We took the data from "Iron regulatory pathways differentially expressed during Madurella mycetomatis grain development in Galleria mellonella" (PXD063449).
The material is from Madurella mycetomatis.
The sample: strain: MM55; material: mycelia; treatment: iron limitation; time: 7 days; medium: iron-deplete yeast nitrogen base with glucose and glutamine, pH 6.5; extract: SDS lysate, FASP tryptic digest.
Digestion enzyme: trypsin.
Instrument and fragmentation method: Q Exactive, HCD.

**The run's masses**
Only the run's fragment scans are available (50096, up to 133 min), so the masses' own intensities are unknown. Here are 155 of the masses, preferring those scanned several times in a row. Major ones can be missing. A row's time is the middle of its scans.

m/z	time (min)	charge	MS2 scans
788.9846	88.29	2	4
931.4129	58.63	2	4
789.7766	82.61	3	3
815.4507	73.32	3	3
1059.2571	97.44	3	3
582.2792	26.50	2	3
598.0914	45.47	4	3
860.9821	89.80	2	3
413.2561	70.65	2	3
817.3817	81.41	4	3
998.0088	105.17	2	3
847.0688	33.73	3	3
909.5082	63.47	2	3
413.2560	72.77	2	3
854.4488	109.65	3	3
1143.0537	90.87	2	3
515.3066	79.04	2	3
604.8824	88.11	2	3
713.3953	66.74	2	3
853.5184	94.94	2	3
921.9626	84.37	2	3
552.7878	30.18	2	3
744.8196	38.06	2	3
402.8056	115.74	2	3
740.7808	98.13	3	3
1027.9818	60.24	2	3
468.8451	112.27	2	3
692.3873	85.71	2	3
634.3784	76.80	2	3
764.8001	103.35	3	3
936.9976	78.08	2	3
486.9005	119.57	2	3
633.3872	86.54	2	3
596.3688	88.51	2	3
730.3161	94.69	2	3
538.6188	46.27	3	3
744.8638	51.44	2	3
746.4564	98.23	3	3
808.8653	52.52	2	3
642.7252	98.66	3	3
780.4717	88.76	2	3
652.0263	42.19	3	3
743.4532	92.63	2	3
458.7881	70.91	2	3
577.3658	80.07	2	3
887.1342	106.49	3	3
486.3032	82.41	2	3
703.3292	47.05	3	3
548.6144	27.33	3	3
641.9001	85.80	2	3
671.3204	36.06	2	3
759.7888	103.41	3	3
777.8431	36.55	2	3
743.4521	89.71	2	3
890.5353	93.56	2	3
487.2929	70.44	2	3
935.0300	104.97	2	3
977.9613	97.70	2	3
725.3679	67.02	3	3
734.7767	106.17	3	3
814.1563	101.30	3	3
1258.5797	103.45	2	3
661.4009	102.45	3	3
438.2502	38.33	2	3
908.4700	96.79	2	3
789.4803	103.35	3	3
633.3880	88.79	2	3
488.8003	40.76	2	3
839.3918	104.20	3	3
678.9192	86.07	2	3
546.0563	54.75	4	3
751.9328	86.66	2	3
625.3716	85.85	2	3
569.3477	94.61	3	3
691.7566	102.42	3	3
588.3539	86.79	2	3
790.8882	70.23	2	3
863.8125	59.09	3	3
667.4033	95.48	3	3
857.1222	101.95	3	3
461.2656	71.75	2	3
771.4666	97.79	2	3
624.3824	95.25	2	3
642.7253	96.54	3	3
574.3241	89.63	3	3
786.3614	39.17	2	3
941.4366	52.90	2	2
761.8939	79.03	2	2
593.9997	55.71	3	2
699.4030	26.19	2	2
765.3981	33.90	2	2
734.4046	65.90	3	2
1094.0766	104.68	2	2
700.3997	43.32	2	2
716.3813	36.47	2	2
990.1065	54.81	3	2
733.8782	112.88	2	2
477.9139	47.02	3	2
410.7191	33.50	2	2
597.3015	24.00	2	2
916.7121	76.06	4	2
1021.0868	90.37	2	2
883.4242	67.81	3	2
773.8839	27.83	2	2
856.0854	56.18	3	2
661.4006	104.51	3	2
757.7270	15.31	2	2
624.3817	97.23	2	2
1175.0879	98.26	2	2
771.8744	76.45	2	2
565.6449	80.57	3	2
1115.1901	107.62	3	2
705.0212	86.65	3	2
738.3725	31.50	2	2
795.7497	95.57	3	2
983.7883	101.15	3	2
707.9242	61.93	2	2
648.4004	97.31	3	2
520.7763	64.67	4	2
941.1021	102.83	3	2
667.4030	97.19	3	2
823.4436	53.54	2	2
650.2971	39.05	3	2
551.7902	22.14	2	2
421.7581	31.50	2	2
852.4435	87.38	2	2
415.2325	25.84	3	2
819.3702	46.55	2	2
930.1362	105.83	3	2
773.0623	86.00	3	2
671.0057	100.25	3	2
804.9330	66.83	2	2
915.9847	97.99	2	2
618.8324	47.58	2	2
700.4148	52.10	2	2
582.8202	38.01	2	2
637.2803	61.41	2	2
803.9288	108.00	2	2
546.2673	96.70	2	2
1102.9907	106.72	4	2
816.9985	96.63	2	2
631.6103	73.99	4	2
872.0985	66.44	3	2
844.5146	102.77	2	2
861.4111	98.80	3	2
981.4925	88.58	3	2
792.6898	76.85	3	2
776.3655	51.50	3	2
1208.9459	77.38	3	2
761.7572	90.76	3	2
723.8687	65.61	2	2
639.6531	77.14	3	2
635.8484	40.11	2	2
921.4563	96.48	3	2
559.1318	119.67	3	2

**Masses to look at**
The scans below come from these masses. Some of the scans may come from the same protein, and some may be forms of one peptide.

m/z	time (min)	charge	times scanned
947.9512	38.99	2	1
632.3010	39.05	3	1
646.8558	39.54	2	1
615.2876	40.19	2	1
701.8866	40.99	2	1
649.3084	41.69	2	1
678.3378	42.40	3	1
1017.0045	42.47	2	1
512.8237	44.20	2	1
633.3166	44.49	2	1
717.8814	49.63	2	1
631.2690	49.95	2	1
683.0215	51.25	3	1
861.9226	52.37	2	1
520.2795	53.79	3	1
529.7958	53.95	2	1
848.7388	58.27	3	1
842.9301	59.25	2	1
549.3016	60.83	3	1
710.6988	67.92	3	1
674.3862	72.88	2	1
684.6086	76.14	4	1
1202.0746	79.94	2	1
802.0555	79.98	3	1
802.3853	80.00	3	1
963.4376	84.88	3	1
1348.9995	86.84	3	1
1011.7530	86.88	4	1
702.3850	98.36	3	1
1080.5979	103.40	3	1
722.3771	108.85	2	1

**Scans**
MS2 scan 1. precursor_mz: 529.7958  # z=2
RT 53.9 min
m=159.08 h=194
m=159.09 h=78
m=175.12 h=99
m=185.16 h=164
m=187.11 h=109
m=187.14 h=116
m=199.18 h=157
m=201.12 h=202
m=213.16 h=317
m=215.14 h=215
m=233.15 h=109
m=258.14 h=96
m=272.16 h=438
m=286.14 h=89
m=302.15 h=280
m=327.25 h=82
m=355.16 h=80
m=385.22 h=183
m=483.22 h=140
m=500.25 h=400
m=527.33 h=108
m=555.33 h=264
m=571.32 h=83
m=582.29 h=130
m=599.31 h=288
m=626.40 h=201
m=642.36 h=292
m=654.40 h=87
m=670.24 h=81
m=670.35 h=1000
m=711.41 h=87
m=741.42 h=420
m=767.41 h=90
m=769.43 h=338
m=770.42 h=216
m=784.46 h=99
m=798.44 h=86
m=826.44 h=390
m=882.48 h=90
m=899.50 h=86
Explained peaks: 159.08 is int. GT; 201.12 is a2; 215.14 is y2-H2O; 233.15 is y2; 258.14 is int. VGT; 272.16 is y3-H2O; 286.14 is int. DVA; 385.22 is b3; 483.22 is b4-NH3; 500.25 is b4; 571.32 is a5; 582.29 is b5-NH3; 599.31 is b5; 642.36 is a6; 670.35 is b6; 741.42 is a7; 769.43 is b7; 798.44 is a8; 826.44 is b8
Putative peptide: DIRDVAVGTL
How sure: 99%
Also possible: none found

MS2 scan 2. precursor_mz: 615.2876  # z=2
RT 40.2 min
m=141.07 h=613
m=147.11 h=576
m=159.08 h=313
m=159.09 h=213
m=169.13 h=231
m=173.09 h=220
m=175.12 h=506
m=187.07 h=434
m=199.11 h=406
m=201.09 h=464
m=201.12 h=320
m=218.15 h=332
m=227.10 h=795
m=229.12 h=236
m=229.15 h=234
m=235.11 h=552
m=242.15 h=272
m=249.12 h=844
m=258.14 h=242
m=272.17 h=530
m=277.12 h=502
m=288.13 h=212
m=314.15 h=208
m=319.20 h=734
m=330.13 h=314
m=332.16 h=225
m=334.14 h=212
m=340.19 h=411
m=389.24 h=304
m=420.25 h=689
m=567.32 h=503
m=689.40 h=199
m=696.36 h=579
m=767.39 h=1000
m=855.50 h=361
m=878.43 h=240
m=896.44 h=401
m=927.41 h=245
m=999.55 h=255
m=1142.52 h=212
Explained peaks: 147.11 is y1; 159.08 is a2; 187.07 is b2; 201.12 is y2-NH3; 218.15 is y2; 319.20 is y3; 330.13 is int. EAE; 334.14 is b3; 420.25 is y4; 567.32 is y5; 696.36 is y6; 767.39 is y7; 878.43 is y8-H2O; 896.44 is y8
Putative peptide: ADFEAEFTTAK
How sure: 99%
Also possible: none found

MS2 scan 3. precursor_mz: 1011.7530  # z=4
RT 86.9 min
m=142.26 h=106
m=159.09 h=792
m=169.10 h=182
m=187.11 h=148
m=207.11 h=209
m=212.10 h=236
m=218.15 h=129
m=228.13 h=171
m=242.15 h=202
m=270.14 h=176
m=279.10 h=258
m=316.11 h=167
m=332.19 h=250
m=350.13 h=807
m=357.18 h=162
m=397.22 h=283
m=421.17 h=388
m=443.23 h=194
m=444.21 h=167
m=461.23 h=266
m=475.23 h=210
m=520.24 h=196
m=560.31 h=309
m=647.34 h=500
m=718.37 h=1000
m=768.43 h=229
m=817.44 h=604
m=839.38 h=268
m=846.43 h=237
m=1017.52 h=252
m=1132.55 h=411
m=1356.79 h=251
Explained peaks: 159.09 is immonium W; 169.10 is int. PA; 187.11 is int. SV; 207.11 is a2; 212.10 is int. PN; 218.15 is y2; 228.13 is int. VAG; 242.15 is int. AVA; 270.14 is int. PAT; 279.10 is int. YD; 316.11 is int. DEA; 332.19 is y3; 350.13 is b3; 357.18 is int. DAVA; 397.22 is int. PIW; 421.17 is b4; 443.23 is y4-H2O; 444.21 is y4-NH3; 461.23 is y4; 520.24 is b5; 560.31 is y5; 647.34 is y6; 718.37 is y7; 817.44 is y8; 846.43 is b9; 1017.52 is y10; 1132.55 is y11
Putative peptide: AYDAVAGVVGSKPIWVTETGWPATGPNWDEAVASVENAK with an M+1 precursor
How sure: 90%
Also possible: none found

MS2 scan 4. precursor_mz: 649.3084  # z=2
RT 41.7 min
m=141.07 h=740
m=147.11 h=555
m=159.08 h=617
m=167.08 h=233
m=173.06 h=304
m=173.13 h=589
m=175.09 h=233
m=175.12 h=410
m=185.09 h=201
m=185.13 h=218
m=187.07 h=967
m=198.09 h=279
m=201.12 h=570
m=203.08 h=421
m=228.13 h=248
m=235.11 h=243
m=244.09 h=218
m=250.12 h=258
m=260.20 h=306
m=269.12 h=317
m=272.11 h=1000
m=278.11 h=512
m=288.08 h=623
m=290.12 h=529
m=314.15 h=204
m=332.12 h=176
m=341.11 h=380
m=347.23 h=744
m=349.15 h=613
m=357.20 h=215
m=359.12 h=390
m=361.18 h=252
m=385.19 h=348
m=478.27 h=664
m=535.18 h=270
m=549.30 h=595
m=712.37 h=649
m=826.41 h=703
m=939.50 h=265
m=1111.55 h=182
Explained peaks: 147.11 is y1; 159.08 is a2; 173.06 is int. DG; 173.13 is int. SI-CO; 175.09 is int. AM-CO; 187.07 is b2; 201.12 is int. SI; 203.08 is int. AM; 228.13 is int. LN; 235.11 is int. YA; 244.09 is b3; 250.12 is int. NY-CO; 260.20 is y2; 272.11 is int. AMS-H2O; 278.11 is int. NY; 288.08 is int. DGD; 290.12 is int. AMS; 341.11 is b4-H2O; 347.23 is y3; 349.15 is int. NYA; 359.12 is b4; 478.27 is y4; 549.30 is y5; 712.37 is y6; 826.41 is y7; 939.50 is y8; 1111.55 is y10
Putative peptide: ADGDLNYAMSIK
How sure: 99%
Also possible: none found

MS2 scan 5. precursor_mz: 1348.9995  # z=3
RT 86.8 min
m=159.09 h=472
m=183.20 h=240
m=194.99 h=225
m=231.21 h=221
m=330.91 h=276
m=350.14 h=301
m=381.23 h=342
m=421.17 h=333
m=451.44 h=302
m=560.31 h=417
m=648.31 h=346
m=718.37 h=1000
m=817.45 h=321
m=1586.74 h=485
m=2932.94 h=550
Explained peaks: 159.09 is immonium W; 350.14 is b3; 421.17 is b4; 560.31 is y5; 648.31 is b7; 718.37 is y7; 817.45 is y8; 1586.74 is y15
Putative peptide: AYDAVAGVVGSKPIWVTETGWPATGPNWDEAVASVENAK with an M+2 precursor
How sure: 60%
Also possible: none found

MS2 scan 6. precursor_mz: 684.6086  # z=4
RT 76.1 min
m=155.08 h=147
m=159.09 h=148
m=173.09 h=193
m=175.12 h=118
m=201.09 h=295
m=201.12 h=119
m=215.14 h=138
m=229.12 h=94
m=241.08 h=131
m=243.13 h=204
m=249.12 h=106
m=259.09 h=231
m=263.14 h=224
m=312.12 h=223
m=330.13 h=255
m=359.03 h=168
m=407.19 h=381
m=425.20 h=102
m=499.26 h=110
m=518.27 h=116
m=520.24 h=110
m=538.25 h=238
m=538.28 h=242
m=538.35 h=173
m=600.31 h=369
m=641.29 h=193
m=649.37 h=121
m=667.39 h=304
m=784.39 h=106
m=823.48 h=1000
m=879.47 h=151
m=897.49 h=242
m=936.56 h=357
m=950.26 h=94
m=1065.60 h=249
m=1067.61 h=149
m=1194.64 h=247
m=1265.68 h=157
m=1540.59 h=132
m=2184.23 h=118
Explained peaks: 173.09 is int. EA-CO; 175.12 is y1; 201.09 is int. EA; 201.12 is int. SI; 215.14 is int. IE-CO; 229.12 is int. VE; 241.08 is int. EE-H2O; 243.13 is int. IE; 249.12 is b2; 259.09 is int. EE; 312.12 is int. EAE-H2O; 330.13 is int. EAE; 499.26 is b4; 538.35 is y4; 600.31 is b5; 649.37 is y5-H2O; 667.39 is y5; 784.39 is b7; 823.48 is y7; 879.47 is b8-H2O; 897.49 is b8; 936.56 is y8; 1065.60 is y9; 1194.64 is y10; 1265.68 is y11
Putative peptide: TFLHTPSIIEAEEAEEIGVEHLLR with an M+2 precursor
How sure: 99%
Also possible: none found

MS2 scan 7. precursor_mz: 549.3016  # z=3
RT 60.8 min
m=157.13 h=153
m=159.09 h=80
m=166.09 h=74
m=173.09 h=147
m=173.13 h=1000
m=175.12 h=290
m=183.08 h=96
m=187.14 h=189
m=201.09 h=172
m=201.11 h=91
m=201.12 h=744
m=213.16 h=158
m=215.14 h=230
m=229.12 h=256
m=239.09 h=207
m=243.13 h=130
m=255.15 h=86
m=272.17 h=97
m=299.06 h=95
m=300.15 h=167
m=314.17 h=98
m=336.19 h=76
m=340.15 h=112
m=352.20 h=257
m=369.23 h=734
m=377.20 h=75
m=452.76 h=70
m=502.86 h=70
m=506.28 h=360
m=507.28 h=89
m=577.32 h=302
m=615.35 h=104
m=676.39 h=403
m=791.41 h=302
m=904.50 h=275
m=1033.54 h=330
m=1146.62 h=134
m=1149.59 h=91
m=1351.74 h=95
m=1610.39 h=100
Explained peaks: 173.09 is int. EA-CO; 173.13 is a2; 175.12 is y1; 183.08 is int. EA-H2O; 201.09 is int. EA; 201.12 is b2; 213.16 is int. LV; 215.14 is int. LE-CO; 229.12 is int. VE; 243.13 is int. LE; 255.15 is y2-NH3; 272.17 is y2; 300.15 is int. VEA; 314.17 is int. EAL; 352.20 is y3-NH3; 369.23 is y3; 452.76 is y8++; 506.28 is y4; 577.32 is y5; 676.39 is y6; 791.41 is y7; 904.50 is y8; 1033.54 is y9; 1146.62 is y10
Putative peptide: SLVEALELDVAHPPR
How sure: 99%
Also possible: none found

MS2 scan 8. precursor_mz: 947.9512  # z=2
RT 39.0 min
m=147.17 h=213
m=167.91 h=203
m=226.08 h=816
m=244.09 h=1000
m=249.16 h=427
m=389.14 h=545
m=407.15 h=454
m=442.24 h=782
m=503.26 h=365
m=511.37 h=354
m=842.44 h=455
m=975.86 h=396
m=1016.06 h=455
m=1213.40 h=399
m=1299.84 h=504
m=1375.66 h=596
Explained peaks: 226.08 is b2-H2O; 244.09 is b2; 389.14 is b3-H2O; 407.15 is b3; 442.24 is y4; 842.44 is y8; 1375.66 is y14
Putative peptide: ENYLGFNSGATLADHSAK
How sure: 90%
Also possible: none found

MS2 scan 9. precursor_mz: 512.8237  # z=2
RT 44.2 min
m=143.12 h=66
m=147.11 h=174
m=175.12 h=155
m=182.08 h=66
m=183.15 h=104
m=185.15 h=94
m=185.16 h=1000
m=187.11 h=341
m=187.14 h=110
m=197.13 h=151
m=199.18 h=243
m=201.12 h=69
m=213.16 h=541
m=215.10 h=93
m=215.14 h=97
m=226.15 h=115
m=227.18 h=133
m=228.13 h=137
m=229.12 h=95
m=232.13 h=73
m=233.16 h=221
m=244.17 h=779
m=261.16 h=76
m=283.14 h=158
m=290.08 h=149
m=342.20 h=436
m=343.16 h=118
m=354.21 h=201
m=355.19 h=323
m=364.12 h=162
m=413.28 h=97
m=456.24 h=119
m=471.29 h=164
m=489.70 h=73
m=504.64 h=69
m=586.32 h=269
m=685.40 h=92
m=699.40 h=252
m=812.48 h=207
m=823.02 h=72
Explained peaks: 147.11 is y1; 185.16 is a2; 187.11 is int. DV-CO; 199.18 is int. II-CO; 201.12 is int. ID-CO; 213.16 is b2; 215.10 is int. DV; 226.15 is y2-H2O; 227.18 is int. II; 228.13 is int. VQ; 229.12 is int. ID; 244.17 is y2; 342.20 is int. IID; 343.16 is int. DVQ; 354.21 is y3-H2O; 355.19 is y3-NH3; 456.24 is int. IDVQ; 471.29 is y4; 586.32 is y5; 699.40 is y6; 812.48 is y7
Putative peptide: LVIIDVQPK
How sure: 99%
Also possible: none found

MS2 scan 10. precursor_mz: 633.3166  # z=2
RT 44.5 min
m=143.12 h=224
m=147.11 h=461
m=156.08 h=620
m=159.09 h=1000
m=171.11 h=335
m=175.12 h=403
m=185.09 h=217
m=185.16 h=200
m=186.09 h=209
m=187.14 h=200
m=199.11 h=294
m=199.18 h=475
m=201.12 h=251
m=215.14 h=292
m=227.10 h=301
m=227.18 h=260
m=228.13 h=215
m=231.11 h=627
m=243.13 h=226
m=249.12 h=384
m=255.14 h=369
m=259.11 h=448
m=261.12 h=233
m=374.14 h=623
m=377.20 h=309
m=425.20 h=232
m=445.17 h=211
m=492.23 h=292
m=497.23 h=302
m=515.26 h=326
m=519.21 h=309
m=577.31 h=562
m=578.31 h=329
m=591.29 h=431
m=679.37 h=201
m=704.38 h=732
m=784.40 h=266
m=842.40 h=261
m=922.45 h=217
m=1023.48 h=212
Explained peaks: 147.11 is y1; 249.12 is a2; 259.11 is b2-H2O; 374.14 is b3-H2O; 377.20 is y3; 445.17 is b4-H2O; 492.23 is y4; 591.29 is y5; 704.38 is y6
Putative peptide: EFDAVIVDTEK
How sure: 95%
Also possible: none found

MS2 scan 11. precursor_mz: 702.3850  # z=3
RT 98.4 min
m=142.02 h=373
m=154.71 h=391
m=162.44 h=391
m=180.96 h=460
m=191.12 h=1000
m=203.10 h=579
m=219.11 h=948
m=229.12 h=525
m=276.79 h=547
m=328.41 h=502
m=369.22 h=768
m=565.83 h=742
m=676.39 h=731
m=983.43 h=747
Explained peaks: 191.12 is a2; 219.11 is b2; 369.22 is y3; 676.39 is y6
Putative peptide: AFLQSLVEALELDVAHPPR
How sure: 60%
Also possible: none found

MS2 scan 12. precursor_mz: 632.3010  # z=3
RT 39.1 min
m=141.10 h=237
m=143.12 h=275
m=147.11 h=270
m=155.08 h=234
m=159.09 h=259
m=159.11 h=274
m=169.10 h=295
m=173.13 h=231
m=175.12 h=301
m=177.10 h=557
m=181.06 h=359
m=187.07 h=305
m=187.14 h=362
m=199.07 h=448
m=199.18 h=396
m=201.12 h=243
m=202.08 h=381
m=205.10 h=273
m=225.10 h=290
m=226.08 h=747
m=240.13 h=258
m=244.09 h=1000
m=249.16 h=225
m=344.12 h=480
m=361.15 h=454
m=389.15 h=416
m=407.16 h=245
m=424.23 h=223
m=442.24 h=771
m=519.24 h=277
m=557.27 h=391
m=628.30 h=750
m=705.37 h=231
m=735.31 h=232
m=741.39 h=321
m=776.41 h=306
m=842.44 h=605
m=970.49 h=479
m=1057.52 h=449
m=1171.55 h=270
Same neutral mass as scan 8, in a different charge state and at about the same time. The peaks in common include that scan's b2, b3, y4 and y8.
Explained peaks: 147.11 is y1; 177.10 is int. GF-CO; 187.07 is int. AD; 201.12 is y2-NH3; 202.08 is int. NS; 205.10 is int. GF; 225.10 is int. HS; 226.08 is b2-H2O; 244.09 is b2; 389.15 is b3-H2O; 407.16 is b3; 424.23 is y4-H2O; 442.24 is y4; 557.27 is y5; 628.30 is y6; 741.39 is y7; 842.44 is y8; 970.49 is y10; 1057.52 is y11; 1171.55 is y12
Putative peptide: ENYLGFNSGATLADHSAK
How sure: 99%
Also possible: none found

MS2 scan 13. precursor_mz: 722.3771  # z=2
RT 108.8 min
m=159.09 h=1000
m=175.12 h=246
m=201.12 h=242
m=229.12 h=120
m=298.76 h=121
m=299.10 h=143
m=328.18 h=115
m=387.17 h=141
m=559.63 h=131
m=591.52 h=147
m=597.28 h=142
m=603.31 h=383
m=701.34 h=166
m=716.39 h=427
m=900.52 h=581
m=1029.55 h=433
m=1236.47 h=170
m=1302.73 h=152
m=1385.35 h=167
Explained peaks: 159.09 is immonium W; 175.12 is y1; 201.12 is a2; 229.12 is b2; 387.17 is int. WEA; 603.31 is y5; 716.39 is y6; 900.52 is y8; 1029.55 is y9
Putative peptide: DLWEALLGEIER
How sure: 99%
Also possible: none found

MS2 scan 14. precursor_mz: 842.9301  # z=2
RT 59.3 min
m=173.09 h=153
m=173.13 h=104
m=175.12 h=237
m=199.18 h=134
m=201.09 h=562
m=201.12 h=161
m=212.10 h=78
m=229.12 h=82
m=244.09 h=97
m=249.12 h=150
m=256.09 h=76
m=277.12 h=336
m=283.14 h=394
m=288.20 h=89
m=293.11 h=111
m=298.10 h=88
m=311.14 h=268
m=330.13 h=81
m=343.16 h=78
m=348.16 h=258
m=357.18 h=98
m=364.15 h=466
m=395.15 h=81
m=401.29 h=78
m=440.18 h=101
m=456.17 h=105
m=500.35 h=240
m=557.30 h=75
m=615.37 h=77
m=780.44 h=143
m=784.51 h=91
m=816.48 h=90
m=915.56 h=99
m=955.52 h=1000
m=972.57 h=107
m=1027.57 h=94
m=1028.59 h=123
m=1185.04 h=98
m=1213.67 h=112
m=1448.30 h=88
Explained peaks: 175.12 is y1; 256.09 is b3-H2O; 288.20 is y2; 343.16 is int. LDN; 401.29 is y3; 456.17 is int. PNED; 500.35 is y4; 615.37 is y5; 955.52 is y8
Putative peptide: EGSLDNIPNEDVLLR with an M+1 precursor
How sure: 90%
Also possible: none found

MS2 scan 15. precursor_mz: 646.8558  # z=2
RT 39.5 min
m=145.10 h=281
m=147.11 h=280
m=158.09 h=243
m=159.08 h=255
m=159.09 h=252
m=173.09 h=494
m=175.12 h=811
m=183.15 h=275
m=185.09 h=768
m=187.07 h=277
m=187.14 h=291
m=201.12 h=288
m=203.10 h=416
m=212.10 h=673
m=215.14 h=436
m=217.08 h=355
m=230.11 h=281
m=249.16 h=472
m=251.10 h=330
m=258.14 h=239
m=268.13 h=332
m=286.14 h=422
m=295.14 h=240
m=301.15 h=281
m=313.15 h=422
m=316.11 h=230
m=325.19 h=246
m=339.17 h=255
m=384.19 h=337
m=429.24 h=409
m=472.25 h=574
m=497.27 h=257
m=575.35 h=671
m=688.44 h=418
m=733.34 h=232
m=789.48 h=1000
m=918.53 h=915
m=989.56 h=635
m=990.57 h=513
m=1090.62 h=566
Explained peaks: 145.10 is int. TA-CO; 158.09 is y1-NH3; 173.09 is int. TA; 175.12 is y1; 185.09 is b2-H2O; 187.14 is int. TL-CO; 201.12 is int. LS; 203.10 is b2; 215.14 is int. TL; 286.14 is b3-H2O; 575.35 is y5; 688.44 is y6; 789.48 is y7; 918.53 is y8; 989.56 is y9; 1090.62 is y10
Putative peptide: TTTAETLSLVTR
How sure: 99%
Also possible: none found

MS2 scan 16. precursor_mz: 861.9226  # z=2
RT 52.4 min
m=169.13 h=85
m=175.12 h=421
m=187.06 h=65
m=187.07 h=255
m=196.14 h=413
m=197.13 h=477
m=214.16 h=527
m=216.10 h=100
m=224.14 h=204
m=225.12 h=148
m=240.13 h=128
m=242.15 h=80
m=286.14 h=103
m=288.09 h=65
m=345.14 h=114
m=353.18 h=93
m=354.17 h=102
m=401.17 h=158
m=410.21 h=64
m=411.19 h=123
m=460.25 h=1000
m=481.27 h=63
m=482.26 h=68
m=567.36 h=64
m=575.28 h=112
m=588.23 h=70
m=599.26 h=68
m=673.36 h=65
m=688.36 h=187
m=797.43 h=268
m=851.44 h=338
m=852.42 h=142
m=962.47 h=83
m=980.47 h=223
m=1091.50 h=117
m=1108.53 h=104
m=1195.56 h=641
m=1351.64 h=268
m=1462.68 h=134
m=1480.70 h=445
Explained peaks: 175.12 is y1; 187.07 is int. EG; 214.16 is a2; 216.10 is int. SQ; 224.14 is b2-H2O; 225.12 is b2-NH3; 242.15 is b2; 286.14 is int. EGV; 345.14 is int. SQE; 353.18 is b3-H2O; 354.17 is b3-NH3; 401.17 is int. DGLD; 410.21 is b4-H2O; 411.19 is b4-NH3; 460.25 is y4; 575.28 is y5; 688.36 is y6; 851.44 is y7; 852.42 is parent-H2O++; 962.47 is y8-H2O; 980.47 is y8; 1091.50 is y9-NH3; 1108.53 is y9; 1195.56 is y10; 1351.64 is y12; 1462.68 is y13-H2O; 1480.70 is y13
Putative peptide: QIEGVSQEYLDGLDR with an M+1 precursor
How sure: 99%
Also possible: none found

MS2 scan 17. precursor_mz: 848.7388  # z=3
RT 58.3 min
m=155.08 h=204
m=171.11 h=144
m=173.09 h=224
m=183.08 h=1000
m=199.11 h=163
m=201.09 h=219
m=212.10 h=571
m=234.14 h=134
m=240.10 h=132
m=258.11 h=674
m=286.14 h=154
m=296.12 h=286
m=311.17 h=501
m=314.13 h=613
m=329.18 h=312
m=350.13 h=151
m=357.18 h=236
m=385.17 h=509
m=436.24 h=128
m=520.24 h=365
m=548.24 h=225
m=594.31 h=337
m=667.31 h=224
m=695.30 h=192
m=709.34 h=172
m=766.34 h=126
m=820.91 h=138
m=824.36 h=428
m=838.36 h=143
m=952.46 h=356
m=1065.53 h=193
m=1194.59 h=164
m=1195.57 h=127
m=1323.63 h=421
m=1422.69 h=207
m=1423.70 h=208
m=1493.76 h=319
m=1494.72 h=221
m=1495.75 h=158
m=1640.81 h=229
Explained peaks: 171.11 is int. AV; 173.09 is a2; 183.08 is b2-H2O; 199.11 is int. PT; 201.09 is b2; 234.14 is y2; 240.10 is b3-H2O; 258.11 is b3; 296.12 is int. PTD-H2O; 314.13 is int. PTD; 329.18 is a4; 350.13 is int. DAY; 357.18 is b4; 385.17 is int. PTDA; 436.24 is y4; 548.24 is int. PTDAY; 594.31 is y6; 695.30 is int. PTDAYF; 709.34 is y7; 820.91 is y15++; 824.36 is y8; 952.46 is y9; 1065.53 is y10; 1194.59 is y11; 1323.63 is y12; 1422.69 is y13; 1423.70 is y13 isotope; 1493.76 is y14; 1640.81 is y15
Putative peptide: EAGVPTDAYFAVEEIKDDGTTTSK
How sure: 99%
Also possible: none found

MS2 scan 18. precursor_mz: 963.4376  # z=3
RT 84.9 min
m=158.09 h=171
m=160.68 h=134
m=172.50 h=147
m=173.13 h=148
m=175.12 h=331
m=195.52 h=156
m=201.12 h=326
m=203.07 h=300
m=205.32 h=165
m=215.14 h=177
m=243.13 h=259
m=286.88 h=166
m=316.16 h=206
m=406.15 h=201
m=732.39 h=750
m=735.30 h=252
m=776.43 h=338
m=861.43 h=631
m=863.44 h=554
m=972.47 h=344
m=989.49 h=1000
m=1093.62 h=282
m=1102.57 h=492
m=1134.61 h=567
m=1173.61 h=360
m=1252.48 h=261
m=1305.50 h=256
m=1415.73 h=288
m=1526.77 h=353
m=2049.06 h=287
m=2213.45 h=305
Explained peaks: 158.09 is y1-NH3; 173.13 is int. SL-CO; 175.12 is y1; 201.12 is int. SL; 203.07 is b2; 215.14 is int. IE-CO; 243.13 is int. IE; 316.16 is b3; 732.39 is y6; 861.43 is y7; 972.47 is y8-NH3; 989.49 is y8; 1102.57 is y9; 1173.61 is y10; 1415.73 is y12; 1526.77 is y13-H2O
Putative peptide: SDIEEAMAQDHDELEALQESLEEVR with an M+2 precursor
How sure: 90%
Also possible: none found

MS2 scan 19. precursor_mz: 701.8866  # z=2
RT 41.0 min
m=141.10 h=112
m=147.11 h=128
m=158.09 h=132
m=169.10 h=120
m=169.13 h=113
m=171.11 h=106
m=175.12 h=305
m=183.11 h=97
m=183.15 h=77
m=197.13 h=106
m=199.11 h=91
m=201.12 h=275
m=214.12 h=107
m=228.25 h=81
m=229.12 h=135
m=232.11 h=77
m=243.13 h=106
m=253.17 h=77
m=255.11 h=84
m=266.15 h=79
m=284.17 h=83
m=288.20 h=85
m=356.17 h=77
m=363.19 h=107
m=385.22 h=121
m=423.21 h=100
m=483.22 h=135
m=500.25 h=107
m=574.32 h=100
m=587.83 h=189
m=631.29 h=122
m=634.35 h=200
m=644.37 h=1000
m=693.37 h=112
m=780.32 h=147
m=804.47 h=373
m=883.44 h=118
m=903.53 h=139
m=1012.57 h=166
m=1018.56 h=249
Explained peaks: 158.09 is y1-NH3; 171.11 is int. VA; 175.12 is y1; 201.12 is a2; 229.12 is b2; 363.19 is y3; 385.22 is b3; 483.22 is b4-NH3; 500.25 is b4; 587.83 is y11++; 634.35 is y6; 644.37 is y12++; 693.37 is parent-NH3++; 804.47 is y8; 903.53 is y9; 1018.56 is y10
Putative peptide: DIRDVAVGTLSTR
How sure: 99%
Also possible: none found

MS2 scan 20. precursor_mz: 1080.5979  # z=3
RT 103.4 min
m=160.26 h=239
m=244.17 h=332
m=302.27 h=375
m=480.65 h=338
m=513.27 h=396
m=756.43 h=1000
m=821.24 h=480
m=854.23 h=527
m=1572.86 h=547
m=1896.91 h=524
Explained peaks: 244.17 is y2; 513.27 is b5; 756.43 is y7
Putative peptide: VLDGQLPVNHAILGNLQDVFNLLPNLSTPK
How sure: 60%
Also possible: none found

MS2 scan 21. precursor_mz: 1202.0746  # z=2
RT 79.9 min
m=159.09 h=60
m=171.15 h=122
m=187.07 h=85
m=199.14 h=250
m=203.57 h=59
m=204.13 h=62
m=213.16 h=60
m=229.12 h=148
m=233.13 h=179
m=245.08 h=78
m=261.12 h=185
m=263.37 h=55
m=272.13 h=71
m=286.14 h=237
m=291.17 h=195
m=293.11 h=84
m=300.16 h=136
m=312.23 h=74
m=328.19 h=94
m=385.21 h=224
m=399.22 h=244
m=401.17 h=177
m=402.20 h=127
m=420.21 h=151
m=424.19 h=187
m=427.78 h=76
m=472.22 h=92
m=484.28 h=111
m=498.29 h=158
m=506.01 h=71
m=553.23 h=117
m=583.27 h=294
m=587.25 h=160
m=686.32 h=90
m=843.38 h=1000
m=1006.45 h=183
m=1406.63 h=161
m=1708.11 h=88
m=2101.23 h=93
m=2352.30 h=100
Explained peaks: 159.09 is immonium W; 171.15 is a2; 187.07 is int. DA; 199.14 is b2; 204.13 is y2; 213.16 is int. VI; 229.12 is int. ID; 233.13 is int. YP-CO; 245.08 is int. DE; 261.12 is int. YP; 272.13 is int. GVD; 286.14 is int. DAV; 291.17 is y3; 293.11 is int. EY; 300.16 is int. IDA; 312.23 is b3; 328.19 is int. VID; 399.22 is int. VIDA; 402.20 is y4-H2O; 420.21 is y4; 424.19 is int. YPY; 472.22 is int. AVDW; 498.29 is b5; 553.23 is int. EYPY; 583.27 is y5; 587.25 is int. YPYY; 843.38 is y7; 1006.45 is y8; 1406.63 is y12
Putative peptide: VVIDAVDWVGVDEYPYYESGK
How sure: 99%
Also possible: none found

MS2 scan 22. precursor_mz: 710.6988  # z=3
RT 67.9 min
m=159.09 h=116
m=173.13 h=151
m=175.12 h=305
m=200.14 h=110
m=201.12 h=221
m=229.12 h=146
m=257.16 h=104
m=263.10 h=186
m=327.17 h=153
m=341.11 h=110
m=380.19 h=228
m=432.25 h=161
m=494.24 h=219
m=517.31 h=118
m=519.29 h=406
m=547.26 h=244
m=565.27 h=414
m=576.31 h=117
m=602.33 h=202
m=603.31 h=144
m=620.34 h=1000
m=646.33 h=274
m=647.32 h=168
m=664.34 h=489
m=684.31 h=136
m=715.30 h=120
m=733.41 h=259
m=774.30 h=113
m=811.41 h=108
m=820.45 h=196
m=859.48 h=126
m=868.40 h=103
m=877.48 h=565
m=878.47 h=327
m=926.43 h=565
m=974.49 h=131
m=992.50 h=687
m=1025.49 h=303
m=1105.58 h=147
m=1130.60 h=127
Explained peaks: 173.13 is int. SI-CO; 175.12 is y1; 201.12 is int. SI; 229.12 is int. ID; 257.16 is y2-NH3; 263.10 is int. FD; 380.19 is b3; 432.25 is y4; 494.24 is b4; 519.29 is y5; 547.26 is b5-H2O; 565.27 is b5; 602.33 is y6-H2O; 603.31 is y6-NH3; 620.34 is y6; 646.33 is b6-H2O; 647.32 is b6-NH3; 664.34 is b6; 733.41 is y7; 811.41 is b7; 820.45 is y8; 859.48 is y9-H2O; 877.48 is y9; 926.43 is b8; 974.49 is y10-H2O; 992.50 is y10; 1025.49 is b9; 1105.58 is y11
Putative peptide: ELHNAVFDVIDGSITSGTVR
How sure: 99%
Also possible: none found

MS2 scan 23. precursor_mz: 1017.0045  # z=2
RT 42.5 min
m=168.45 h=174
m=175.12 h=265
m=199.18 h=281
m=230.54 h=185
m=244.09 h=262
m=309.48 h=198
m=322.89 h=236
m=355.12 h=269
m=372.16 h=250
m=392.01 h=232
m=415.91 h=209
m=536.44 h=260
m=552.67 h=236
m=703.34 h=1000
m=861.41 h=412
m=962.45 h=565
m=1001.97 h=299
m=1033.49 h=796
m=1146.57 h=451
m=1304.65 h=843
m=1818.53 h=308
Explained peaks: 175.12 is y1; 199.18 is a2; 244.09 is int. QD; 703.34 is y6; 861.41 is y8; 962.45 is y9; 1033.49 is y10; 1146.57 is y11; 1304.65 is y13
Putative peptide: LIQDQMGTLATSAPTESNR
How sure: 90%
Also possible: none found

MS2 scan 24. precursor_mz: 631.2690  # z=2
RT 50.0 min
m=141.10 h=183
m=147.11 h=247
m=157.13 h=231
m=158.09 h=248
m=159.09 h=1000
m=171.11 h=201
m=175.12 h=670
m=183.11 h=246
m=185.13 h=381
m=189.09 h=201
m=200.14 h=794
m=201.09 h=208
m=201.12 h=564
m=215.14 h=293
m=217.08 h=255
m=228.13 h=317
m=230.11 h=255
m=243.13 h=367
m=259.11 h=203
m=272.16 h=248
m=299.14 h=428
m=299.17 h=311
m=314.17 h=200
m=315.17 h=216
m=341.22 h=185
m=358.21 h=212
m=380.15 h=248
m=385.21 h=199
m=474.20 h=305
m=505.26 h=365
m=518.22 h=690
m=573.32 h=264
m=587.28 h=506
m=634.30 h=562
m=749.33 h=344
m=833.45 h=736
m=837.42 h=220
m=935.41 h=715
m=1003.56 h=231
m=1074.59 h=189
Explained peaks: 158.09 is y1-NH3; 159.09 is immonium W; 175.12 is y1; 299.14 is a2; 505.26 is y4; 634.30 is y5; 749.33 is y6; 935.41 is y7
Putative peptide: YYWDEIGC[Carbamidomethyl]R
How sure: 95%
Also possible: none found

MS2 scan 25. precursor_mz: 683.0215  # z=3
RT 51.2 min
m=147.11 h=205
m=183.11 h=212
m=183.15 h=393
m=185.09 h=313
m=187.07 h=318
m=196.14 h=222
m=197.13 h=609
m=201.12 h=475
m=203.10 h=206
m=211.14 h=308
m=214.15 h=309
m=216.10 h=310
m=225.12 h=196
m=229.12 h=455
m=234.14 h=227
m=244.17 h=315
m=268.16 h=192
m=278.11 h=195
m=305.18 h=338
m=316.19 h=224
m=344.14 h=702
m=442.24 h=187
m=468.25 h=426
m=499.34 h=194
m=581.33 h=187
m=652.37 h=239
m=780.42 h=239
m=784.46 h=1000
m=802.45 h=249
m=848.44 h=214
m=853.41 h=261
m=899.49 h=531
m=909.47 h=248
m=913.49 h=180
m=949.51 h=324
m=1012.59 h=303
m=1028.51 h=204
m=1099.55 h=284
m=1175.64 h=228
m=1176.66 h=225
Explained peaks: 147.11 is y1; 214.15 is a2; 225.12 is b2-NH3; 244.17 is y2; 499.34 is y4; 784.46 is y7; 853.41 is b8-H2O; 899.49 is y8; 1012.59 is y9; 1175.64 is y10
Putative peptide: QIEGVSQEYLDGLDRVPK with an M+1 precursor
How sure: 90%
Also possible: none found

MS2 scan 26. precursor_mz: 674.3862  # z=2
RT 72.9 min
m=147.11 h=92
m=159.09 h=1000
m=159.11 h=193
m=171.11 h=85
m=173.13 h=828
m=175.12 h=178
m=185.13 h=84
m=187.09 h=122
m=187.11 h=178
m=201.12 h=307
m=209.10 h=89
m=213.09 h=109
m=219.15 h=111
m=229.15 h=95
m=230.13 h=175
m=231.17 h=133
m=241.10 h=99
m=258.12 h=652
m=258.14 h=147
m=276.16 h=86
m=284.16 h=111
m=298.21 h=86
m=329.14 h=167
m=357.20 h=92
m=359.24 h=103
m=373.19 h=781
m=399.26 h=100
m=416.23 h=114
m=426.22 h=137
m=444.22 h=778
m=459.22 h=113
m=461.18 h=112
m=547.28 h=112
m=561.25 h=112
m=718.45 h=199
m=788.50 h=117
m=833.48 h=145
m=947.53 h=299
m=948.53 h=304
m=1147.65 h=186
Explained peaks: 173.13 is a2; 175.12 is y1; 201.12 is b2; 284.16 is b3-H2O; 329.14 is int. VND; 359.24 is y3; 718.45 is y6; 833.48 is y7; 947.53 is y8; 948.53 is y8 isotope; 1147.65 is y10
Putative peptide: TVTVNDVIFALR
How sure: 90%
Also possible: none found

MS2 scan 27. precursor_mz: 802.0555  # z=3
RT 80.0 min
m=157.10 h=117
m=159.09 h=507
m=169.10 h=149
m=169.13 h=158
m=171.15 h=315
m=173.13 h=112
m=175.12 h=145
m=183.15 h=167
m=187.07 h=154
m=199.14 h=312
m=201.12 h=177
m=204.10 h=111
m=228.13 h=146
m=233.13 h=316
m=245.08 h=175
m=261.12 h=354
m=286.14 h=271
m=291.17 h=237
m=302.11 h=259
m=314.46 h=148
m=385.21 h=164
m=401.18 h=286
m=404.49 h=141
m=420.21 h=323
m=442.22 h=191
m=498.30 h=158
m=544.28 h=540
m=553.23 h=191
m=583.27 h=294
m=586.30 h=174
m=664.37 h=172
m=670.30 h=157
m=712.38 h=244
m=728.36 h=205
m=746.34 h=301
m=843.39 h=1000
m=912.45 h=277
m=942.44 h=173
Explained peaks: 159.09 is immonium W; 171.15 is a2; 199.14 is b2; 286.14 is int. DAV; 291.17 is y3; 420.21 is y4; 498.30 is b5; 553.23 is int. EYPY; 583.27 is y5; 712.38 is b7; 746.34 is y6; 843.39 is y7
Putative peptide: VVIDAVDWVGVDEYPYYESGK with an M+1 precursor
How sure: 90%
Also possible: none found

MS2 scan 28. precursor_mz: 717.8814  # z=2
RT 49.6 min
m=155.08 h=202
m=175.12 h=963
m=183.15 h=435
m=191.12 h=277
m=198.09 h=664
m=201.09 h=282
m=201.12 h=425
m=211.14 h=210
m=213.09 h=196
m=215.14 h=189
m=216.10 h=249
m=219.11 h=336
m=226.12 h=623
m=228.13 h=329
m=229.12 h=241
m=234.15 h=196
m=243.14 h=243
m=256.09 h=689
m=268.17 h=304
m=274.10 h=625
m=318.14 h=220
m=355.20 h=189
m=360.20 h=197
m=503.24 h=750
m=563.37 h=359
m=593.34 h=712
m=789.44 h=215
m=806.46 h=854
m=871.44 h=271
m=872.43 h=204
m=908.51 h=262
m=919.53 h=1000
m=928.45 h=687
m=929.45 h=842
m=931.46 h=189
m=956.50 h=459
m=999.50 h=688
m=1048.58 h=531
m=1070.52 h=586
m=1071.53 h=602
Explained peaks: 175.12 is y1; 256.09 is b3-H2O; 274.10 is b3; 563.37 is y4; 789.44 is y6-NH3; 806.46 is y6; 919.53 is y7; 1048.58 is y8
Putative peptide: ASDLEINELFKR
How sure: 99%
Also possible: none found

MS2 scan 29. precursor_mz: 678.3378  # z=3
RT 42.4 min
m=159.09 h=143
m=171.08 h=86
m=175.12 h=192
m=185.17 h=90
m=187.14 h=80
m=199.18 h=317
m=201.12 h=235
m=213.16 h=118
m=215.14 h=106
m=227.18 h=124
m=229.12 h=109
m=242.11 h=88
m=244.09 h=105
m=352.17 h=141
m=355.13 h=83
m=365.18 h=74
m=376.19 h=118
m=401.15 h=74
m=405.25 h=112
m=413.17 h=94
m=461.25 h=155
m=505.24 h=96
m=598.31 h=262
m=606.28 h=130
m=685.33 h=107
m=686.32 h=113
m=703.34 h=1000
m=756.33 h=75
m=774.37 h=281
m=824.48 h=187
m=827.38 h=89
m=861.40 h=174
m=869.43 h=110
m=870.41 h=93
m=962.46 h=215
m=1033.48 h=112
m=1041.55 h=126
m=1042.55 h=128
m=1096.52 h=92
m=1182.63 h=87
The same neutral mass as scan 23, in a different charge state and at about the same time. Recurring here: that scan's y1, y6, y8, y9 and y10.
Explained peaks: 175.12 is y1; 187.14 is int. TL-CO; 199.18 is a2; 215.14 is int. TL; 227.18 is b2; 244.09 is int. QD; 352.17 is y6++; 376.19 is y3; 505.24 is y4; 606.28 is y5; 685.33 is y6-H2O; 703.34 is y6; 774.37 is y7; 861.40 is y8; 869.43 is b8-H2O; 870.41 is b8-NH3; 962.46 is y9; 1033.48 is y10
Putative peptide: LIQDQMGTLATSAPTESNR
How sure: 99%
Also possible: none found

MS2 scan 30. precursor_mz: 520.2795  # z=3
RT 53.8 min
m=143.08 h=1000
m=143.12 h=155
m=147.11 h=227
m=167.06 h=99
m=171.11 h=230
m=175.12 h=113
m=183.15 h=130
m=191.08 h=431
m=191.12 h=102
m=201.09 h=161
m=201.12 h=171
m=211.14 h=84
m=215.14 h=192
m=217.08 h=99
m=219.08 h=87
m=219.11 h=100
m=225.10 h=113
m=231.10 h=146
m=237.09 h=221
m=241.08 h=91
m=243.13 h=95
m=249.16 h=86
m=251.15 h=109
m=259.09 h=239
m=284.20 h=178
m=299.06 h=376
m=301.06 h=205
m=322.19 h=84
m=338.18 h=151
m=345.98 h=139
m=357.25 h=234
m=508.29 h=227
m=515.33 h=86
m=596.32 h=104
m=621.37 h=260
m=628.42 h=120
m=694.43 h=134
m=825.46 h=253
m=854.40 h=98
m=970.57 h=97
Explained peaks: none
Putative peptide: no confident match

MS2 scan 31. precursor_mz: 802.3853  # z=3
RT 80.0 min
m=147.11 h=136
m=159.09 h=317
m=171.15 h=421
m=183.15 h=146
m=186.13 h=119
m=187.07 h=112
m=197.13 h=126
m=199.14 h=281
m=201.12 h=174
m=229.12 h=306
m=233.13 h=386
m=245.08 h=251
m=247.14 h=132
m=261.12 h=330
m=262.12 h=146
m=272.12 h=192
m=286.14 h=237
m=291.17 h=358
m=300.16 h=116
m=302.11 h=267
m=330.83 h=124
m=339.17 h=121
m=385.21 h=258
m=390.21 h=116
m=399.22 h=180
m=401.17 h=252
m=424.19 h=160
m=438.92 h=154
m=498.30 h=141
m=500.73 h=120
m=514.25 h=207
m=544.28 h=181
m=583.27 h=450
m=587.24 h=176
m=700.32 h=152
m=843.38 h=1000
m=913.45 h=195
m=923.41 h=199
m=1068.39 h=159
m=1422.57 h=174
Explained peaks: 147.11 is y1; 159.09 is immonium W; 171.15 is a2; 186.13 is y2-H2O; 199.14 is b2; 272.12 is int. GVD; 286.14 is int. DAV; 291.17 is y3; 300.16 is int. IDA; 399.22 is int. VIDA; 424.19 is int. YPY; 498.30 is b5; 583.27 is y5; 843.38 is y7
Putative peptide: VVIDAVDWVGVDEYPYYESGK with an M+2 precursor
How sure: 90%
Also possible: none found

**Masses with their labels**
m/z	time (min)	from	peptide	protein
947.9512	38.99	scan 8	ENYLGFNSGATLADHSAK	Glucan endo-1,3-beta-glucosidase eglC (A0A175WFQ3)
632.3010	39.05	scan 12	ENYLGFNSGATLADHSAK	Glucan endo-1,3-beta-glucosidase eglC (A0A175WFQ3)
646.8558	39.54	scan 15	TTTAETLSLVTR	MPN domain-containing protein (A0A175WAG0)
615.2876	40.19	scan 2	ADFEAEFTTAK	Glucan endo-1,3-beta-glucosidase eglC (A0A175WFQ3)
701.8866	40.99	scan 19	DIRDVAVGTLSTR	MPN domain-containing protein (A0A175WAG0)
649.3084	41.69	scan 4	ADGDLNYAMSIK	MPN domain-containing protein (A0A175WAG0)
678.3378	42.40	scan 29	LIQDQMGTLATSAPTESNR	E3 ubiquitin-protein ligase Praja-2 (A0A175VZG4)
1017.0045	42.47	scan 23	LIQDQMGTLATSAPTESNR	E3 ubiquitin-protein ligase Praja-2 (A0A175VZG4)
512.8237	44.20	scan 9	LVIIDVQPK	MPN domain-containing protein (A0A175WAG0)
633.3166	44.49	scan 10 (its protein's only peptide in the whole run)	EFDAVIVDTEK	Structural maintenance of chromosomes protein (A0A175W5Y5) (rests on one peptide)
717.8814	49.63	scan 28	ASDLEINELFKR	MPN domain-containing protein (A0A175WAG0)
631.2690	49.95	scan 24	YYWDEIGC[Carbamidomethyl]R	Glucan endo-1,3-beta-glucosidase eglC (A0A175WFQ3)
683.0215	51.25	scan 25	QIEGVSQEYLDGLDRVPK with an M+1 precursor	E3 ubiquitin-protein ligase Praja-2 (A0A175VZG4)
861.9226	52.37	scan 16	QIEGVSQEYLDGLDR with an M+1 precursor	E3 ubiquitin-protein ligase Praja-2 (A0A175VZG4)
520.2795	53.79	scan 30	no label	-
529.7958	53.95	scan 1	DIRDVAVGTL	MPN domain-containing protein (A0A175WAG0)
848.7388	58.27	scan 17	EAGVPTDAYFAVEEIKDDGTTTSK	MPN domain-containing protein (A0A175WAG0)
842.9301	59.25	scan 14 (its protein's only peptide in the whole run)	EGSLDNIPNEDVLLR with an M+1 precursor	Structural maintenance of chromosomes protein (A0A175W5Y5) (rests on one peptide)
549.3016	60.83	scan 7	SLVEALELDVAHPPR	E3 ubiquitin-protein ligase Praja-2 (A0A175VZG4)
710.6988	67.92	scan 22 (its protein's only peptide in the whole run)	ELHNAVFDVIDGSITSGTVR	D-beta-hydroxybutyrate dehydrogenase, mitochondrial (A0A175W356) (rests on one peptide)
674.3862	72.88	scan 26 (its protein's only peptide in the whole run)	TVTVNDVIFALR	Histone H4 (A0A175WEI2) (rests on one peptide)
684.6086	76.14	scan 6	TFLHTPSIIEAEEAEEIGVEHLLR with an M+2 precursor	MPN domain-containing protein (A0A175WAG0)
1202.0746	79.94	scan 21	VVIDAVDWVGVDEYPYYESGK	Glucan endo-1,3-beta-glucosidase eglC (A0A175WFQ3)
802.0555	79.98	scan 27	VVIDAVDWVGVDEYPYYESGK with an M+1 precursor	Glucan endo-1,3-beta-glucosidase eglC (A0A175WFQ3)
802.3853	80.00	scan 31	VVIDAVDWVGVDEYPYYESGK with an M+2 precursor	Glucan endo-1,3-beta-glucosidase eglC (A0A175WFQ3)
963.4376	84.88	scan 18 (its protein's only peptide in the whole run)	SDIEEAMAQDHDELEALQESLEEVR with an M+2 precursor	Structural maintenance of chromosomes protein (A0A175W5Y5) (rests on one peptide)
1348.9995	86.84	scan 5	AYDAVAGVVGSKPIWVTETGWPATGPNWDEAVASVENAK with an M+2 precursor (uncertain)	Glucan endo-1,3-beta-glucosidase eglC (A0A175WFQ3), if the peptide is right
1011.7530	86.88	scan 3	AYDAVAGVVGSKPIWVTETGWPATGPNWDEAVASVENAK with an M+1 precursor	Glucan endo-1,3-beta-glucosidase eglC (A0A175WFQ3)
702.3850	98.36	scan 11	AFLQSLVEALELDVAHPPR (uncertain)	E3 ubiquitin-protein ligase Praja-2 (A0A175VZG4), if the peptide is right
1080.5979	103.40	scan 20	VLDGQLPVNHAILGNLQDVFNLLPNLSTPK (uncertain)	MPN domain-containing protein (A0A175WAG0), if the peptide is right
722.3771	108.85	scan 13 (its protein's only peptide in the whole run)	DLWEALLGEIER	ribonuclease H (A0A175WE86) (rests on one peptide)

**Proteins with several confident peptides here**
- Scans 1, 4, 6, 9, 15, 17, 19 and 28: 8 peptides of MPN domain-containing protein (MMYC01_202133, A0A175WAG0). These scans cover residues 3-14, 111-122, 129-198 and 262-273 of its 354 residues. Scan 20 may belong here too.
- Scans 2, 3, 8, 12, 21, 24, 27 and 31: 5 peptides of Glucan endo-1,3-beta-glucosidase eglC (MMYC01_201079, A0A175WFQ3). These scans cover residues 20-37, 40-50, 192-212 and 226-273 of its 399 residues. Scan 5 may belong here too.
- Scans 7, 16, 23, 25 and 29: 4 peptides of E3 ubiquitin-protein ligase Praja-2 (MMYC01_206405, A0A175VZG4). These scans cover residues 98-116 and 121-153 of its 235 residues. Scan 11 may belong here too.
- Scans 10, 14 and 18: 3 peptides of Structural maintenance of chromosomes protein (MMYC01_205848, A0A175W5Y5). These scans cover residues 575-585, 890-914 and 977-991 of its 1261 residues.